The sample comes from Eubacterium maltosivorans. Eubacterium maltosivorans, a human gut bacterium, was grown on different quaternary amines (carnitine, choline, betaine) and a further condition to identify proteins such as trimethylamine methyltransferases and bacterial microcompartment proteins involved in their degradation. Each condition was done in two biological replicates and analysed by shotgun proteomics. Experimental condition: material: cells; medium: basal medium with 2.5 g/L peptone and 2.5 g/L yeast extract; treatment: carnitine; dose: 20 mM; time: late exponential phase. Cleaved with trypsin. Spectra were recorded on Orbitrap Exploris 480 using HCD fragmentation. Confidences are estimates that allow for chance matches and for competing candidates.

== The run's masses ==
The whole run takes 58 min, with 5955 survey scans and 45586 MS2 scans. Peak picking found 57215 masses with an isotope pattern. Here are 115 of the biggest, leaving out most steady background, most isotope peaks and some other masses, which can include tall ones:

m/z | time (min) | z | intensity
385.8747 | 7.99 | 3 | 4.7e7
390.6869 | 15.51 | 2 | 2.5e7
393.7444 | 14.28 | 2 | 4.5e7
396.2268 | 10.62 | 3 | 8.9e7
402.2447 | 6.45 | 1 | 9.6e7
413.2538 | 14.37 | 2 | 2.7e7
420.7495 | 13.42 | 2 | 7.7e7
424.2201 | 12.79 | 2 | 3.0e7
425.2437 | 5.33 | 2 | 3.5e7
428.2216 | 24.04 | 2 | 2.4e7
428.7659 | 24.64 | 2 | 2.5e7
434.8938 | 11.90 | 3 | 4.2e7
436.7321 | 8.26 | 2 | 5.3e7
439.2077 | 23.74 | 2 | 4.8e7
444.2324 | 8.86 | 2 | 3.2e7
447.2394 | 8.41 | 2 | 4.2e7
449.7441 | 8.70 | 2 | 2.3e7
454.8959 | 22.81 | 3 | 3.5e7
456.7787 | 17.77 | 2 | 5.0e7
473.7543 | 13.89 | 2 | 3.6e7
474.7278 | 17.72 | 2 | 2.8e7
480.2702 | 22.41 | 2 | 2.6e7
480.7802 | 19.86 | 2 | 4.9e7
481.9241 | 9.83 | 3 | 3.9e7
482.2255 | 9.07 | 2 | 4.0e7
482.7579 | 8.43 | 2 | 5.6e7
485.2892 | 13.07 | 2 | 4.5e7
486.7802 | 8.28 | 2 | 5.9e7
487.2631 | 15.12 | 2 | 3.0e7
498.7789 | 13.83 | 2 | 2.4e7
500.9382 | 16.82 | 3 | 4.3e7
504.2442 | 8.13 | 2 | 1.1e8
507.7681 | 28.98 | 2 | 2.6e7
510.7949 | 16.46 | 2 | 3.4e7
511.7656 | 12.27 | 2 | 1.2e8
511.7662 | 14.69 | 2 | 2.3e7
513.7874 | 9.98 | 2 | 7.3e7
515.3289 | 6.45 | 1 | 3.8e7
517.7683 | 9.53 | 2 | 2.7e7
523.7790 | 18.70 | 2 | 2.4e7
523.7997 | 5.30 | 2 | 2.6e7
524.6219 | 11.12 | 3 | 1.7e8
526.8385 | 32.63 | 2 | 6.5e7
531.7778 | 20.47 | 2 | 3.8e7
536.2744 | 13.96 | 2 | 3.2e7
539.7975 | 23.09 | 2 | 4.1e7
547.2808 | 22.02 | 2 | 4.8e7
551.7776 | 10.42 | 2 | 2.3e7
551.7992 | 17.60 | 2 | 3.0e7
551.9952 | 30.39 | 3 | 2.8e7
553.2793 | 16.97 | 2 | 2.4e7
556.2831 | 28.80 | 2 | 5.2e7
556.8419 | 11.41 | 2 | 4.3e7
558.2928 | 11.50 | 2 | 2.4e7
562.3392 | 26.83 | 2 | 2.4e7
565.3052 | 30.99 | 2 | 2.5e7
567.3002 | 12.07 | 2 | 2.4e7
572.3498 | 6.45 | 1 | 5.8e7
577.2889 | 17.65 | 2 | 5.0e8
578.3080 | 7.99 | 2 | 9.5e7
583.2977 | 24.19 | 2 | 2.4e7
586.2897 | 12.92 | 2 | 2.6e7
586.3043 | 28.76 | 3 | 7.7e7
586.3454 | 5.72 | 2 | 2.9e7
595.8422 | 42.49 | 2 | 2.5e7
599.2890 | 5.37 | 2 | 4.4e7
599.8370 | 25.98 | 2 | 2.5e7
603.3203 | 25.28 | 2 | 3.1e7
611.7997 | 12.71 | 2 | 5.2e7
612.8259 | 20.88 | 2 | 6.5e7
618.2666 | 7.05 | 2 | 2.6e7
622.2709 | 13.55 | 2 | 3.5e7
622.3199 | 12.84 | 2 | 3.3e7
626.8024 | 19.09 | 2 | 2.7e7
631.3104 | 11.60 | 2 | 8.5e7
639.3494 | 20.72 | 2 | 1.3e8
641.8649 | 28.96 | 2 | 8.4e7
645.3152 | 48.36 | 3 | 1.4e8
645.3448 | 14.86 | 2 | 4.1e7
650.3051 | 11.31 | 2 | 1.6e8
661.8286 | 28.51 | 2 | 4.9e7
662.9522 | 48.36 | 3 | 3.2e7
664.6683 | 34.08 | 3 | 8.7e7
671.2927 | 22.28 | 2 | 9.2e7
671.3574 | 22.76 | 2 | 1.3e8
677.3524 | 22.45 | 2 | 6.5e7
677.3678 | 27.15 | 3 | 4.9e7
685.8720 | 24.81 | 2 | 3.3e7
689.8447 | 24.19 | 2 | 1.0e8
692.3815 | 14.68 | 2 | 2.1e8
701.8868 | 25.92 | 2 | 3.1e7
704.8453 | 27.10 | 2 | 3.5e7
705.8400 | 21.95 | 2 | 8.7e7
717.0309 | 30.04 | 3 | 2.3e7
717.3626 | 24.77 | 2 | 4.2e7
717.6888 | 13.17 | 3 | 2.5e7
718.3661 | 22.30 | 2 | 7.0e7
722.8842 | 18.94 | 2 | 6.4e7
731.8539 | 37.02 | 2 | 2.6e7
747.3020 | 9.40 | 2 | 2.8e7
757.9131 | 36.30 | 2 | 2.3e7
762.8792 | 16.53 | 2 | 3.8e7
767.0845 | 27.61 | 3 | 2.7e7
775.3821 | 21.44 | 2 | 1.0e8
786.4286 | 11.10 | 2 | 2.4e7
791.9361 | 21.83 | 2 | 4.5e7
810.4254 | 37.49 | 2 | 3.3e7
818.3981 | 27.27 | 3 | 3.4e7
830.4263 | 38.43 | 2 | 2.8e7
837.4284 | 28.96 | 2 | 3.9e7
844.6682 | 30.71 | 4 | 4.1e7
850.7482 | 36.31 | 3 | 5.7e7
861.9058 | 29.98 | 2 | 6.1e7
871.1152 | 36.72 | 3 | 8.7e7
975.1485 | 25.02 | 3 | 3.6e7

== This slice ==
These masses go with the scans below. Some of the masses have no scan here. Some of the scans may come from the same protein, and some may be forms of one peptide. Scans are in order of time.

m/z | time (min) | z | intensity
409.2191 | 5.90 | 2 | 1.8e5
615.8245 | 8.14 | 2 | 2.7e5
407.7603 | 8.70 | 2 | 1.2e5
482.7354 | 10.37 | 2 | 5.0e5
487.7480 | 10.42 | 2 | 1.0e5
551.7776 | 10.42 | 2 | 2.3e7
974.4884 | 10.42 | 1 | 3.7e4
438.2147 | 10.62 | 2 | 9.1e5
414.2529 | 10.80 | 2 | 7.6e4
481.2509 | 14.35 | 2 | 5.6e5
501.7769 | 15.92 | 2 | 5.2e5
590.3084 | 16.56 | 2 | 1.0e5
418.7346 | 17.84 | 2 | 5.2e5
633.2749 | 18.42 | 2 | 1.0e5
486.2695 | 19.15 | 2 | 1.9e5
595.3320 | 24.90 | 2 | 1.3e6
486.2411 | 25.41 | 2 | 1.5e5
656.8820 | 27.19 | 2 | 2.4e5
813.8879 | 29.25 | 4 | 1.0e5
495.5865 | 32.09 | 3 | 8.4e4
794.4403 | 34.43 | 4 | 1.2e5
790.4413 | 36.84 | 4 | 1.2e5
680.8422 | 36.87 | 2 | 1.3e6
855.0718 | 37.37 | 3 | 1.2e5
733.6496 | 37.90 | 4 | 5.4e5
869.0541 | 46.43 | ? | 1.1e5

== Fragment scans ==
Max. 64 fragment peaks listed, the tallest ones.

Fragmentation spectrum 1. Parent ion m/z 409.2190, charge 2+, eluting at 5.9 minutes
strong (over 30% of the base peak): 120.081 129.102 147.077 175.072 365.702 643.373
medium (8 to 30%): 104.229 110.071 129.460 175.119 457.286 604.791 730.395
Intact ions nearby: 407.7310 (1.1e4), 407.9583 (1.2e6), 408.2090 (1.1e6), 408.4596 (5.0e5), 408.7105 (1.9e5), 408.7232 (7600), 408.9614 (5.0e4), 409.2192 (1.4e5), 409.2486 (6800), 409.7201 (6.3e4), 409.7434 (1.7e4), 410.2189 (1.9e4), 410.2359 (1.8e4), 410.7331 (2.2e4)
Candidates: {"SSWRPGK": "fair, 75%", "other": "speculative, 25%"}
From: Glutamine--tRNA ligase (CPZ25_004265, A0A4P9C544), if the peptide is right
Annotation: y1-H2O (129.102) | a2 (147.077) | b2 (175.072) | y6²⁺ (365.702) | y4 (457.286) | y5 (643.373) | y6 (730.395)

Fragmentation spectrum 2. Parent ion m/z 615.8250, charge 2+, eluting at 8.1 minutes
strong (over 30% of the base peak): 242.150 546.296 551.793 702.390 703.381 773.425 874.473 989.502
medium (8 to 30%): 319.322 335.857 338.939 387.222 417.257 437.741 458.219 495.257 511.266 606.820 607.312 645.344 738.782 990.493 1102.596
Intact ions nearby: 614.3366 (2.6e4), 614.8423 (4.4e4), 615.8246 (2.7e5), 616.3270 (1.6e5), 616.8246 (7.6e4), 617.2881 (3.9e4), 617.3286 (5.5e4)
Candidates: {"GALDTAGVENRK": "firm, 99%"}
From: Small ribosomal subunit protein uS12 (rpsL, A0A4P9CAM2)
Annotation: b3 (242.150) | y7²⁺ (387.222) | y3 (417.257) | y8²⁺ (437.741) | b5 (458.219) | y9²⁺ (495.257) | y4 (546.296) | y10²⁺ (551.793) | precursor-H2O²⁺ (606.820) | precursor-NH3²⁺ (607.312) | y6 (702.390) | y7 (773.425) | y8 (874.473) | y9 (989.502) | y10 (1102.596)

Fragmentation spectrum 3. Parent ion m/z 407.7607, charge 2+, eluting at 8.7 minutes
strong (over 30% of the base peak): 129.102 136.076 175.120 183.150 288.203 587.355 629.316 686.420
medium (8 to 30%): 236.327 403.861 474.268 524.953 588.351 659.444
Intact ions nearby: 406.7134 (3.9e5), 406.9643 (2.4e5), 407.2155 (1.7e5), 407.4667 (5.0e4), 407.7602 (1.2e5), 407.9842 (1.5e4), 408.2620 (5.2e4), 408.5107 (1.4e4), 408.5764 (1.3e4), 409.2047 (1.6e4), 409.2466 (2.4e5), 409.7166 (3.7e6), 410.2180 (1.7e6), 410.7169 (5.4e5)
Candidates: {"KVLADIR": "firm, 99%"}
From: Ubiquinone biosynthesis protein COQ7 (CPZ25_005455, A0A4V1GLS4)
Annotation: y1 (175.120) | y2 (288.203) | y4 (474.268) | y5 (587.355) | y6 (686.420)

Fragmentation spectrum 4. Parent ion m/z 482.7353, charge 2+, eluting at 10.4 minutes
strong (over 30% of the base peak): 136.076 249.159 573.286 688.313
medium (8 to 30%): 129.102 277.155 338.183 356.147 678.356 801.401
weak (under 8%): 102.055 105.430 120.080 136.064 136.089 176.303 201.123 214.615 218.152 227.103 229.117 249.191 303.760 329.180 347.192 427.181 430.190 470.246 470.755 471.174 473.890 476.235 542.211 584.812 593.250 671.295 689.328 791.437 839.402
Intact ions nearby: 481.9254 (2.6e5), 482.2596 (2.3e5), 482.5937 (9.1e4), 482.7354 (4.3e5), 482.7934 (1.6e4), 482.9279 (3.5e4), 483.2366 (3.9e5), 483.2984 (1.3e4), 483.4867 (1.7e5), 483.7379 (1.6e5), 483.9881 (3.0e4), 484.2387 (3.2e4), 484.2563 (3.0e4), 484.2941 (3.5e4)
Candidates: {"YLDPEEAK": "firm, 99%"}
From: Ubiquinone biosynthesis protein COQ7 (CPZ25_005455, A0A4V1GLS4)
Annotation: E immonium (102.055) | y1-H2O (129.102) | Y immonium (136.076) | y2-NH3 (201.123) | y2 (218.152) | internal-PE (227.103) | internal-LD (229.117) | a2 (249.159) | b2 (277.155) | y3-H2O (329.180) | y3 (347.192) | internal-PEE (356.147) | internal-PEEA (427.181) | internal-DPEE (471.174) | y4 (476.235) | y5 (573.286) | y6-NH3 (671.295) | y6 (688.313) | y7 (801.401)

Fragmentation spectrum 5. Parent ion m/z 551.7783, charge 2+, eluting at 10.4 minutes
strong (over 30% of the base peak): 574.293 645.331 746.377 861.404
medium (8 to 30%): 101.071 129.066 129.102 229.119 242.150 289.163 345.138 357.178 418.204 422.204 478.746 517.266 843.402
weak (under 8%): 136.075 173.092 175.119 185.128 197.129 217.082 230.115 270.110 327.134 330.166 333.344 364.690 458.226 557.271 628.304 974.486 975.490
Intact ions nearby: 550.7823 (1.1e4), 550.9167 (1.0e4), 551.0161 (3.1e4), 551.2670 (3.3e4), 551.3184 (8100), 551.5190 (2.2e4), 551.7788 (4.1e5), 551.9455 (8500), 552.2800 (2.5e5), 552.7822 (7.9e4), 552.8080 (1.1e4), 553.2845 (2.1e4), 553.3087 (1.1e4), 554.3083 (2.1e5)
Compared with scan 2, the neutral mass is about 128.09 Da lighter. Shared peaks include scan 2's b3 and b5. Moved by the same mass: that scan's y3 to 289.163 (y2 here), y4 to 418.204 (y3 here), y6 to 574.293 (y5 here), y7 to 645.331 (y6 here), y8 to 746.377 (y7 here).
Candidates: {"GALDTAGVENR": "firm, 99%"}
From: Small ribosomal subunit protein uS12 (rpsL, A0A4P9CAM2)
Annotation: a2 (101.071) | b2 (129.066) | internal-TA (173.092) | y1 (175.119) | internal-AL (185.128) | internal-DT (217.082) | internal-LD (229.119) | internal-TAG (230.115) | b3 (242.150) | y2 (289.163) | internal-LDT (330.166) | internal-DTAG (345.138) | b4 (357.178) | y7-H2O²⁺ (364.690) | y3 (418.204) | y8-H2O²⁺ (422.204) | b5 (458.226) | y9-H2O²⁺ (478.746) | y4 (517.266) | y5-NH3 (557.271) | y5 (574.293) | y6-NH3 (628.304) | y6 (645.331) | y7 (746.377) | y8-H2O (843.402) | y8 (861.404) | y9 (974.486) | y9 M+1 (975.490)

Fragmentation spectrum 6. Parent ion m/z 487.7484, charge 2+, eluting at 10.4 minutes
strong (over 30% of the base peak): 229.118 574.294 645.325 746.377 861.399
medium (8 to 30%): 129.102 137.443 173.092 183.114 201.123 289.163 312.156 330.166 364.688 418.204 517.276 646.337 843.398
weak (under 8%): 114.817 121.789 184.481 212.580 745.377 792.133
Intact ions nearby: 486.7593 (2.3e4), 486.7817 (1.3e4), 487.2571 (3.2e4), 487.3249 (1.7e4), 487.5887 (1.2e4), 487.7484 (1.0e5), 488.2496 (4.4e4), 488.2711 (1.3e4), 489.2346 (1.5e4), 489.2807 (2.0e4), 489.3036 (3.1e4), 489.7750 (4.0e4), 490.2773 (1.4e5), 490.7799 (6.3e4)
Against scan 5, the neutral mass is about 128.06 Da lighter. The two peak together, so the shorter may have broken off the longer in the ion source. Recurring here: scan 5's y2, y3, y4, y5, y6, y7 and y8. Shifted by that mass: that scan's b4 to 229.118 (b2 here), b5 to 330.166 (b3 here).
Candidates: {"LDTAGVENR": "firm, 99%"}
From: Small ribosomal subunit protein uS12 (rpsL, A0A4P9CAM2)
Annotation: internal-TA (173.092) | a2 (201.123) | b2 (229.118) | y2 (289.163) | b3-H2O (312.156) | b3 (330.166) | y7-H2O²⁺ (364.688) | y3 (418.204) | y4 (517.276) | y5 (574.294) | y6 (645.325) | y7 (746.377) | y8-H2O (843.398) | y8 (861.399)

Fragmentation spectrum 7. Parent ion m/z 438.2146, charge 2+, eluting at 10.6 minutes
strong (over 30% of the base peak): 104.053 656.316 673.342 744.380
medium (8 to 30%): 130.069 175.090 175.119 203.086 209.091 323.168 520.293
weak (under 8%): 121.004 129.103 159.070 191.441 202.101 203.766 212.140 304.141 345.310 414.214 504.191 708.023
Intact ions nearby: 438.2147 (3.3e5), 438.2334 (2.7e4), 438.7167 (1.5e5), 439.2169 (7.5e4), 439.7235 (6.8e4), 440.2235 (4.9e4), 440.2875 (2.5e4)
Candidates: {"MAHTM[Oxidation]IR": "fair, 75%", "MAH[Oxidation]TMIR": "speculative, 15%"}
From: Aldoketomutase (gloA, A0A4P9C6D6)
Annotation under the best match: M immonium (104.053) | a2 (175.090) | y1 (175.119) | b2 (203.086) | y5-NH3 (656.316) | y5 (673.342) | y6 (744.380)

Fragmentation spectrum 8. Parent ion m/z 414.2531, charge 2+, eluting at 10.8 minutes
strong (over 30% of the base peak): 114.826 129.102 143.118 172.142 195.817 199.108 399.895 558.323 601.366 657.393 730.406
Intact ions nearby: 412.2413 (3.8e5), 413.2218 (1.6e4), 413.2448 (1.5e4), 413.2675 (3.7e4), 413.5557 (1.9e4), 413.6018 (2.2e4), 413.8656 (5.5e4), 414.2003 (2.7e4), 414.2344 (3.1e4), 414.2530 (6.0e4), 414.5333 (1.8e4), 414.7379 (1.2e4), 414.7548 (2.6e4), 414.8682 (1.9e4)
Candidates: {"GIVSPVAGK": "good, 85%", "other": "speculative, 15%"}
From: Phosphate butyryltransferase (CPZ25_010200, A0A4P9CAF0)
Annotation: y1-H2O (129.102) | a2 (143.118) | y6 (558.323) | y7 (657.393)

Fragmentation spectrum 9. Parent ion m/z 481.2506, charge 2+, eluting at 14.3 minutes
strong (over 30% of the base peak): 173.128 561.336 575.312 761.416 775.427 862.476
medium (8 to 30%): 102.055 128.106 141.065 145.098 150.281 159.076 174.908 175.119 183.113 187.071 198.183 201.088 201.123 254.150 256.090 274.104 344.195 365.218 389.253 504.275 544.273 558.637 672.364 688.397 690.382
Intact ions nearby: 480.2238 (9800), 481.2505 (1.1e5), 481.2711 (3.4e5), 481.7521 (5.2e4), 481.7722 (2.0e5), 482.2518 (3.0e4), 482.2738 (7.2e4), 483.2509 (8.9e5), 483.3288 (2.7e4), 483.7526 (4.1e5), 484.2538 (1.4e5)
Candidates: {"GESIADTIR": "firm, 99%"}
From: Aspartate carbamoyltransferase (pyrB, A0A4P9C8L9)
Annotation: E immonium (102.055) | a2 (159.076) | y1 (175.119) | b2 (187.071) | b3-H2O (256.090) | b3 (274.104) | y3 (389.253) | y4 (504.275) | y5 (575.312) | y6 (688.397) | y7 (775.427)
Further peaks fit a co-eluting peptide: VTAEPVFAK [z=2] - b2 (201.123) | y3 (365.218) | y5 (561.336) | y6 (690.382) | y7 (761.416)

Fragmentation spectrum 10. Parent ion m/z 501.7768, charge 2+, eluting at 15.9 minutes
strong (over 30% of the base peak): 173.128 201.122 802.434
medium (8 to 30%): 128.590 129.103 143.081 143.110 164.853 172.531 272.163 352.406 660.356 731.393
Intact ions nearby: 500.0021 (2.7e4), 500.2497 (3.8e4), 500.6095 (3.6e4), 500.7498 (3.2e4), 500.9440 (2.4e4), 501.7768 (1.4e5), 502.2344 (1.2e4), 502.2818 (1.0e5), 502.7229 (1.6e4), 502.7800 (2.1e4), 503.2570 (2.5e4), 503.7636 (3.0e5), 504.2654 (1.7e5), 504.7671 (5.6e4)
Candidates: {"SLAAAAELEK": "good, 90%"}
From: Glucose-1-phosphate thymidylyltransferase (rfbA, A0A4P9C7Z4)
Annotation: y1-H2O (129.103) | internal-AA (143.081) | a2 (173.128) | b2 (201.122) | b3 (272.163) | y6 (660.356) | y7 (731.393) | y8 (802.434)

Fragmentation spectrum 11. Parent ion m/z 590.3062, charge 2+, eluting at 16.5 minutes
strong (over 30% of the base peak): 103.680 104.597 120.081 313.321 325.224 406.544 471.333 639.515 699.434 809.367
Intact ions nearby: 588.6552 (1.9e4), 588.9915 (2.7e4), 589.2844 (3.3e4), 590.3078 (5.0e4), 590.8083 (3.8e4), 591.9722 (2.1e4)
Candidates: {"SDFMEVPVKK": "tentative, 60%", "other": "tentative, 40%"}
From: Glutamine--tRNA ligase (CPZ25_004265, A0A4P9C544), if the peptide is right
Annotation: F immonium (120.081) | internal-PVK (325.224) | y4 (471.333) | y6 (699.434)

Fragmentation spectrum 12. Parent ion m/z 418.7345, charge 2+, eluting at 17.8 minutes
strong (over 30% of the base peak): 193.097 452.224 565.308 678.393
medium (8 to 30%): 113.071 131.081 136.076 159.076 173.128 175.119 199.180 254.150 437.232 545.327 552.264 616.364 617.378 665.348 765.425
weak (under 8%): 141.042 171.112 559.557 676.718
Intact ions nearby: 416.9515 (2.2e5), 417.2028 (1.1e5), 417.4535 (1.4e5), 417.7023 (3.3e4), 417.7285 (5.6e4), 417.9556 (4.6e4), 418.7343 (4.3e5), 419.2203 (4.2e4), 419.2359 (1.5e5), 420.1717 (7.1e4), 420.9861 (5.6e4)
Candidates: {"ASLLNYR": "firm, 99%"}
From: Glutamine--tRNA ligase (CPZ25_004265, A0A4P9C544)
Annotation: a2 (131.081) | Y immonium (136.076) | b2 (159.076) | y1 (175.119) | b3-H2O (254.150) | y3 (452.224) | y4 (565.308) | y5 (678.393) | y6 (765.425)

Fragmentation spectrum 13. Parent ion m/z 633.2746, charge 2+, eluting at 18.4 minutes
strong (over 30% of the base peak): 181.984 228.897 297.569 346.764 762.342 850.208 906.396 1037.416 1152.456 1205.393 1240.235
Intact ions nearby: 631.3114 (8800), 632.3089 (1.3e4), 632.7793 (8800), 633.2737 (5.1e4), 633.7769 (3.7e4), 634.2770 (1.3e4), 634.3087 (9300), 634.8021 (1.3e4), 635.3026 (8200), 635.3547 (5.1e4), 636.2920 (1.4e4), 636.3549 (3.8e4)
Candidates: {"IDMGSPNMNMR": "good, 90%"}
From: Glutamine--tRNA ligase (CPZ25_004265, A0A4P9C544)
Annotation: y6 (762.342) | y8 (906.396) | y9 (1037.416) | y10 (1152.456)

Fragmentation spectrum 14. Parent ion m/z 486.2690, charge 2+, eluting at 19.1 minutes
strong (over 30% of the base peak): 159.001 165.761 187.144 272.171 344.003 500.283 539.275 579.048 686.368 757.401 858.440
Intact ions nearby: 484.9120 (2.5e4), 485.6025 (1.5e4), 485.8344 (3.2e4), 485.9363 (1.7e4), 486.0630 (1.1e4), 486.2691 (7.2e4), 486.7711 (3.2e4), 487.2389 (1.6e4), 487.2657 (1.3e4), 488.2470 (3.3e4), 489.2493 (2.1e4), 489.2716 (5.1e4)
Candidates: {"ITAWVEPR": "firm, 99%"}
From: Glutamine--tRNA ligase (CPZ25_004265, A0A4P9C544)
Annotation: a2 (187.144) | y2 (272.171) | y4 (500.283) | y5 (686.368) | y6 (757.401) | y7 (858.440)

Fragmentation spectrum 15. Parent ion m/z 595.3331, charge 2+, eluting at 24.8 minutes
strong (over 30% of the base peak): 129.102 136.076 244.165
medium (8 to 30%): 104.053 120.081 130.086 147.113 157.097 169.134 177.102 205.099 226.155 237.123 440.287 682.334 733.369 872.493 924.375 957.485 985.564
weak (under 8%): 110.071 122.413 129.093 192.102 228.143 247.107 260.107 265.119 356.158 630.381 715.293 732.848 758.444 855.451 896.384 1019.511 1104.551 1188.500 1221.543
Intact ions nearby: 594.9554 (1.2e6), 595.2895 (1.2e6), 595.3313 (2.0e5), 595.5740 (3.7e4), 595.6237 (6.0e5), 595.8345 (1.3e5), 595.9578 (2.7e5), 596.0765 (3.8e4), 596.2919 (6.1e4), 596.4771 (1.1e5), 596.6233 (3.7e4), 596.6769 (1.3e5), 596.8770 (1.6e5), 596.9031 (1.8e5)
Candidates: {"GFINQEQLLK": "good, 95%"}
From: Glucose-1-phosphate thymidylyltransferase (rfbA, A0A4P9C7Z4)
Annotation: F immonium (120.081) | y1-H2O (129.102) | y1-NH3 (130.086) | y1 (147.113) | a2 (177.102) | b2 (205.099) | y5 (630.381) | y6 (758.444) | y7-NH3 (855.451) | y7 (872.493) | y8 (985.564)

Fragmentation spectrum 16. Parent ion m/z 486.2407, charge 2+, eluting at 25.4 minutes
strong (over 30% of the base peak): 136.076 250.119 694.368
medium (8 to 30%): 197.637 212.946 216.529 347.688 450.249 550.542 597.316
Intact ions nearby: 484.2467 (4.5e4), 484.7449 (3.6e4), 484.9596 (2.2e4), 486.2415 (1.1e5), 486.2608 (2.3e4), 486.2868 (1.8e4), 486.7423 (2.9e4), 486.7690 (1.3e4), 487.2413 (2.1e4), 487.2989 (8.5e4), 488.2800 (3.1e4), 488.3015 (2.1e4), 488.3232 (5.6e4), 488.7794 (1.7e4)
Candidates: {"NYPFQFR": "firm, 99%"}
From: choloylglycine hydrolase (CPZ25_011475, A0A4P9C8U8)
Annotation: Y immonium (136.076) | a2 (250.119) | y5²⁺ (347.688) | y3 (450.249) | y4 (597.316) | y5 (694.368)

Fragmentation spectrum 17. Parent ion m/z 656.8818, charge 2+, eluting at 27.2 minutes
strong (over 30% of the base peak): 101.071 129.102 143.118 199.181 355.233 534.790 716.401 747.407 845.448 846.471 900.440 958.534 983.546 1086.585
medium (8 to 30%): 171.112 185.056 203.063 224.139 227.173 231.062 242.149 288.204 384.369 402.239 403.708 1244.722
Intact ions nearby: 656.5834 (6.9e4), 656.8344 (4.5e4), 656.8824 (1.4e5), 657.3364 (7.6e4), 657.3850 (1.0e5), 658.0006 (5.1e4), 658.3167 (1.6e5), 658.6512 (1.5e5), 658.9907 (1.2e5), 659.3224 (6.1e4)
Candidates: {"LIQLENSINIR": "firm, 99%"}
From: Protein-tyrosine-phosphatase (CPZ25_018965, A0A4P9CCE5)
Annotation: Q immonium (101.071) | a2 (199.181) | b2 (227.173) | internal-IQ (242.149) | y2 (288.204) | b3 (355.233) | y3 (402.239) | y9-H2O²⁺ (534.790) | y6 (716.401) | y7 (845.448) | y8 (958.534) | y9 (1086.585)

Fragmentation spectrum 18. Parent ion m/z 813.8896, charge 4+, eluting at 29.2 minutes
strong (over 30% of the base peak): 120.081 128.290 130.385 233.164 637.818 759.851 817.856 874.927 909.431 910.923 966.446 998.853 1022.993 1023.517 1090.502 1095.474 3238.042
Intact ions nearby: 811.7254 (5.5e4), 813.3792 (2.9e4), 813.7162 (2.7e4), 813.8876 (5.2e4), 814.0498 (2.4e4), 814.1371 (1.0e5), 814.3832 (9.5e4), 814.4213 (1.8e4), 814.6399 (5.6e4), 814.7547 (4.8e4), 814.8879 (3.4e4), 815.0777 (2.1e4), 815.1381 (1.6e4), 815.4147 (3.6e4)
Candidates: {"METNEKTNFIINAIDEDNKNHVYTNER": "tentative, 60%", "other": "tentative, 40%"}
From: Glutamine--tRNA ligase (CPZ25_004265, A0A4P9C544), if the peptide is right
Annotation: F immonium (120.081) | y10²⁺ (637.818) | y12²⁺ (759.851) | y15²⁺ (909.431) | y16²⁺ (966.446) | y17²⁺ (1022.993) | b9 (1095.474)

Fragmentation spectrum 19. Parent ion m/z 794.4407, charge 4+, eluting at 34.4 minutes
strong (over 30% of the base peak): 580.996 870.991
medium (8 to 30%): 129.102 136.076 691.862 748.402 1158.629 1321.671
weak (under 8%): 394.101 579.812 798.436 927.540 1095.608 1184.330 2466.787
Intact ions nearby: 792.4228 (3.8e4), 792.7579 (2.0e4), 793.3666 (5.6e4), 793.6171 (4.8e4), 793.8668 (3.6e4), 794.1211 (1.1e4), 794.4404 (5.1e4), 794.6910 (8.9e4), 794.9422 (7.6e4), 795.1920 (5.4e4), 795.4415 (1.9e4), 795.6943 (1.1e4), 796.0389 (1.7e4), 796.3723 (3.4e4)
Candidates: {"VKLVNGM[Oxidation]EVTAYIPGIGHNLQEHSIVLVK": "tentative, 60%", "other": "tentative, 40%"}
From: Small ribosomal subunit protein uS12 (rpsL, A0A4P9CAM2), if the peptide is right
Annotation: y1-H2O (129.102) | Y immonium (136.076) | b11²⁺ (579.812) | y16³⁺ (580.996) | y16²⁺ (870.991) | y17²⁺ (927.540) | b11 (1158.629) | b12 (1321.671)

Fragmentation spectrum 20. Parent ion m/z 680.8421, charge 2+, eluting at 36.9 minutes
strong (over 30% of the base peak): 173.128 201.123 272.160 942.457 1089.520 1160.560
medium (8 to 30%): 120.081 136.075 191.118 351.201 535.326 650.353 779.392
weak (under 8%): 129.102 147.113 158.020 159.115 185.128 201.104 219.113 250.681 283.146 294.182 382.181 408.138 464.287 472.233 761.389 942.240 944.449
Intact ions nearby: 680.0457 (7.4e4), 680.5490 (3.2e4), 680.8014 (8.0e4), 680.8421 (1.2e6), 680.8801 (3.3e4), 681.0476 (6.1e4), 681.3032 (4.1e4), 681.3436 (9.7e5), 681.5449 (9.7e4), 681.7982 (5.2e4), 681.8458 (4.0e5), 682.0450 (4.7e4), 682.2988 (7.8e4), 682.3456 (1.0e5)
Candidates: {"SLAFYEDALGFK": "firm, 99%"}
From: Aldoketomutase (gloA, A0A4P9C6D6)
Annotation: F immonium (120.081) | y1-H2O (129.102) | Y immonium (136.075) | y1 (147.113) | a2 (173.128) | internal-LA (185.128) | internal-AF-CO (191.118) | b2 (201.123) | internal-AF (219.113) | b3 (272.160) | y2 (294.182) | y3 (351.201) | internal-YED (408.138) | y4 (464.287) | y5 (535.326) | y6 (650.353) | y7-H2O (761.389) | y7 (779.392) | y8 (942.457) | y9 (1089.520) | y10 (1160.560)

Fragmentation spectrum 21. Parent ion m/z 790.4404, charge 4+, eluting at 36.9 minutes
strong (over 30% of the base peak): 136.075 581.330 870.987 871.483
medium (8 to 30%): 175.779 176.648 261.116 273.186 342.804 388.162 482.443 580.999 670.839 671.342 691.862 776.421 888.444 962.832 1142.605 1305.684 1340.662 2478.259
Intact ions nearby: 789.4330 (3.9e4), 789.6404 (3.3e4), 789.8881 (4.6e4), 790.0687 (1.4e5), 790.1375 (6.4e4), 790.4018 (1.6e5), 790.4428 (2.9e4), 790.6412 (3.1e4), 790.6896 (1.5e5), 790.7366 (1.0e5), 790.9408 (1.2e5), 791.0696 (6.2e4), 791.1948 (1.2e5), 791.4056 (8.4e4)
Candidates: {"VKLVNGMEVTAYIPGIGHNLQEHSIVLVK": "tentative, 60%", "other": "tentative, 40%"}
From: Small ribosomal subunit protein uS12 (rpsL, A0A4P9CAM2), if the peptide is right
Annotation: Y immonium (136.075) | y16³⁺ (580.999) | y16³⁺ M+1 (581.330) | y16²⁺ (870.987) | b8 (871.483) | b11 (1142.605) | b12 (1305.684)

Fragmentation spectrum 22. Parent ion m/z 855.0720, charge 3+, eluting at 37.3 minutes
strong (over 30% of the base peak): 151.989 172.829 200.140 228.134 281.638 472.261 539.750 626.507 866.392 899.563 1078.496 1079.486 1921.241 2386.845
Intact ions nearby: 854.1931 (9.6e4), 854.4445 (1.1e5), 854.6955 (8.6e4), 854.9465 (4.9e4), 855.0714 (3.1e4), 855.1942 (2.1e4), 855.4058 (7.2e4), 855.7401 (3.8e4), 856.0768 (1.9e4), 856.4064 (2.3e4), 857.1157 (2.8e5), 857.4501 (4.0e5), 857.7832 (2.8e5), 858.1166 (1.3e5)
Candidates: {"NIPFSHNEINFTAPDGIDQFMR": "tentative, 60%", "other": "tentative, 40%"}
From: Protein-tyrosine-phosphatase (CPZ25_018965, A0A4P9CCE5), if the peptide is right
Annotation: a2 (200.140) | b2 (228.134) | b4 (472.261) | y9²⁺ (539.750) | y9 (1078.496)

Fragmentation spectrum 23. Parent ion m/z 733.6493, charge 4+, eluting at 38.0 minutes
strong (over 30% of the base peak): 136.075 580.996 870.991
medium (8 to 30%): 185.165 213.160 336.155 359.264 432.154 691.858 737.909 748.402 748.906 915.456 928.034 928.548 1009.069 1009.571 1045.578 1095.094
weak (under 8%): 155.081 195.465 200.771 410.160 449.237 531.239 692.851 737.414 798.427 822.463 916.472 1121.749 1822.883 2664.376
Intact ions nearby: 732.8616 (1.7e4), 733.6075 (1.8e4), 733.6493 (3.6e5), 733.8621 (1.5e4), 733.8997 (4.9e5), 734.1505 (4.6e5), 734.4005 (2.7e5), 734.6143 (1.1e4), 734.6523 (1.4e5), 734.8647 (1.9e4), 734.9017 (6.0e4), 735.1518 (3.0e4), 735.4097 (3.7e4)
Candidates: {"LVNGMEVTAYIPGIGHNLQEHSIVLVK": "good, 90%"}
From: Small ribosomal subunit protein uS12 (rpsL, A0A4P9CAM2)
Annotation: Y immonium (136.075) | internal-PG (155.081) | a2 (185.165) | b2 (213.160) | internal-TAY (336.155) | y3 (359.264) | internal-NGME (432.154) | internal-TAYI (449.237) | y16³⁺ (580.996) | y13²⁺ (737.414) | y15²⁺ (822.463) | y16²⁺ (870.991) | b9 (915.456) | y18²⁺ (1009.069) | y18²⁺ M+1 (1009.571) | y20²⁺ (1095.094)

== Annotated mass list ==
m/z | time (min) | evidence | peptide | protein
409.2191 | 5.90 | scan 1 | SSWRPGK (uncertain) | Glutamine--tRNA ligase (A0A4P9C544), if the peptide is right
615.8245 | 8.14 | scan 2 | GALDTAGVENRK | rpsL
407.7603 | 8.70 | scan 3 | KVLADIR | Ubiquinone biosynthesis protein COQ7 (A0A4V1GLS4)
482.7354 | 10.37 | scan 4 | YLDPEEAK | Ubiquinone biosynthesis protein COQ7 (A0A4V1GLS4)
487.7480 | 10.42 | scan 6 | LDTAGVENR | rpsL
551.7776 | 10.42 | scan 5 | GALDTAGVENR | rpsL
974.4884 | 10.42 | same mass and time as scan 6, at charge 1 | LDTAGVENR | rpsL
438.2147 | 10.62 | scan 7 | MAHTM[Oxidation]IR (site uncertain) | gloA
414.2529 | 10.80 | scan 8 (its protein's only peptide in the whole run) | GIVSPVAGK | Phosphate butyryltransferase (A0A4P9CAF0) (rests on one peptide)
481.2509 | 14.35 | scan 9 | GESIADTIR | pyrB
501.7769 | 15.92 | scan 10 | SLAAAAELEK | rfbA
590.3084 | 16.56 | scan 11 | SDFMEVPVKK (uncertain) | Glutamine--tRNA ligase (A0A4P9C544), if the peptide is right
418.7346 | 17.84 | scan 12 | ASLLNYR | Glutamine--tRNA ligase (A0A4P9C544)
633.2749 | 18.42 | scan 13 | IDMGSPNMNMR | Glutamine--tRNA ligase (A0A4P9C544)
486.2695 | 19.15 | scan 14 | ITAWVEPR | Glutamine--tRNA ligase (A0A4P9C544)
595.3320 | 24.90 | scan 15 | GFINQEQLLK | rfbA
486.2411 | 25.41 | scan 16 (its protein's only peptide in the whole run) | NYPFQFR | choloylglycine hydrolase (A0A4P9C8U8) (rests on one peptide)
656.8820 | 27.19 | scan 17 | LIQLENSINIR | Protein-tyrosine-phosphatase (A0A4P9CCE5)
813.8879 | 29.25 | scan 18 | METNEKTNFIINAIDEDNKNHVYTNER (uncertain) | Glutamine--tRNA ligase (A0A4P9C544), if the peptide is right
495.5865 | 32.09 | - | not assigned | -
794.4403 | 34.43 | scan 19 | VKLVNGM[Oxidation]EVTAYIPGIGHNLQEHSIVLVK (uncertain) | rpsL, if the peptide is right
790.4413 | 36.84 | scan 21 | VKLVNGMEVTAYIPGIGHNLQEHSIVLVK (uncertain) | rpsL, if the peptide is right
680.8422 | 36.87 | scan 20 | SLAFYEDALGFK | gloA
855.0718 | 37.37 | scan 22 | NIPFSHNEINFTAPDGIDQFMR (uncertain) | Protein-tyrosine-phosphatase (A0A4P9CCE5), if the peptide is right
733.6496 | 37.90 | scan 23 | LVNGMEVTAYIPGIGHNLQEHSIVLVK | rpsL
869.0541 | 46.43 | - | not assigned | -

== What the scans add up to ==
- Scans 2, 5, 6 and 23: 4 peptides of Small ribosomal subunit protein uS12 (rpsL, A0A4P9CAM2). These scans cover residues 57-83 and 100-111 of its 124 residues. Scans 19 and 21 may belong here too.
- Scans 3 and 4: 2 peptides of Ubiquinone biosynthesis protein COQ7 (CPZ25_005455, A0A4V1GLS4). These scans cover residues 53-59 and 75-82 of its 120 residues.
- Scans 7 and 20: 2 peptides of Aldoketomutase (gloA, A0A4P9C6D6). These scans cover residues 6-12 and 19-30 of its 128 residues.
- Scans 10 and 15: 2 peptides of Glucose-1-phosphate thymidylyltransferase (rfbA, A0A4P9C7Z4). These scans cover residues 119-128 and 259-268 of its 293 residues.
- Scans 12, 13 and 14: 3 peptides of Glutamine--tRNA ligase (CPZ25_004265, A0A4P9C544). These scans cover residues 47-53, 177-187 and 503-510 of its 556 residues. Scans 1, 11 and 18 may belong here too.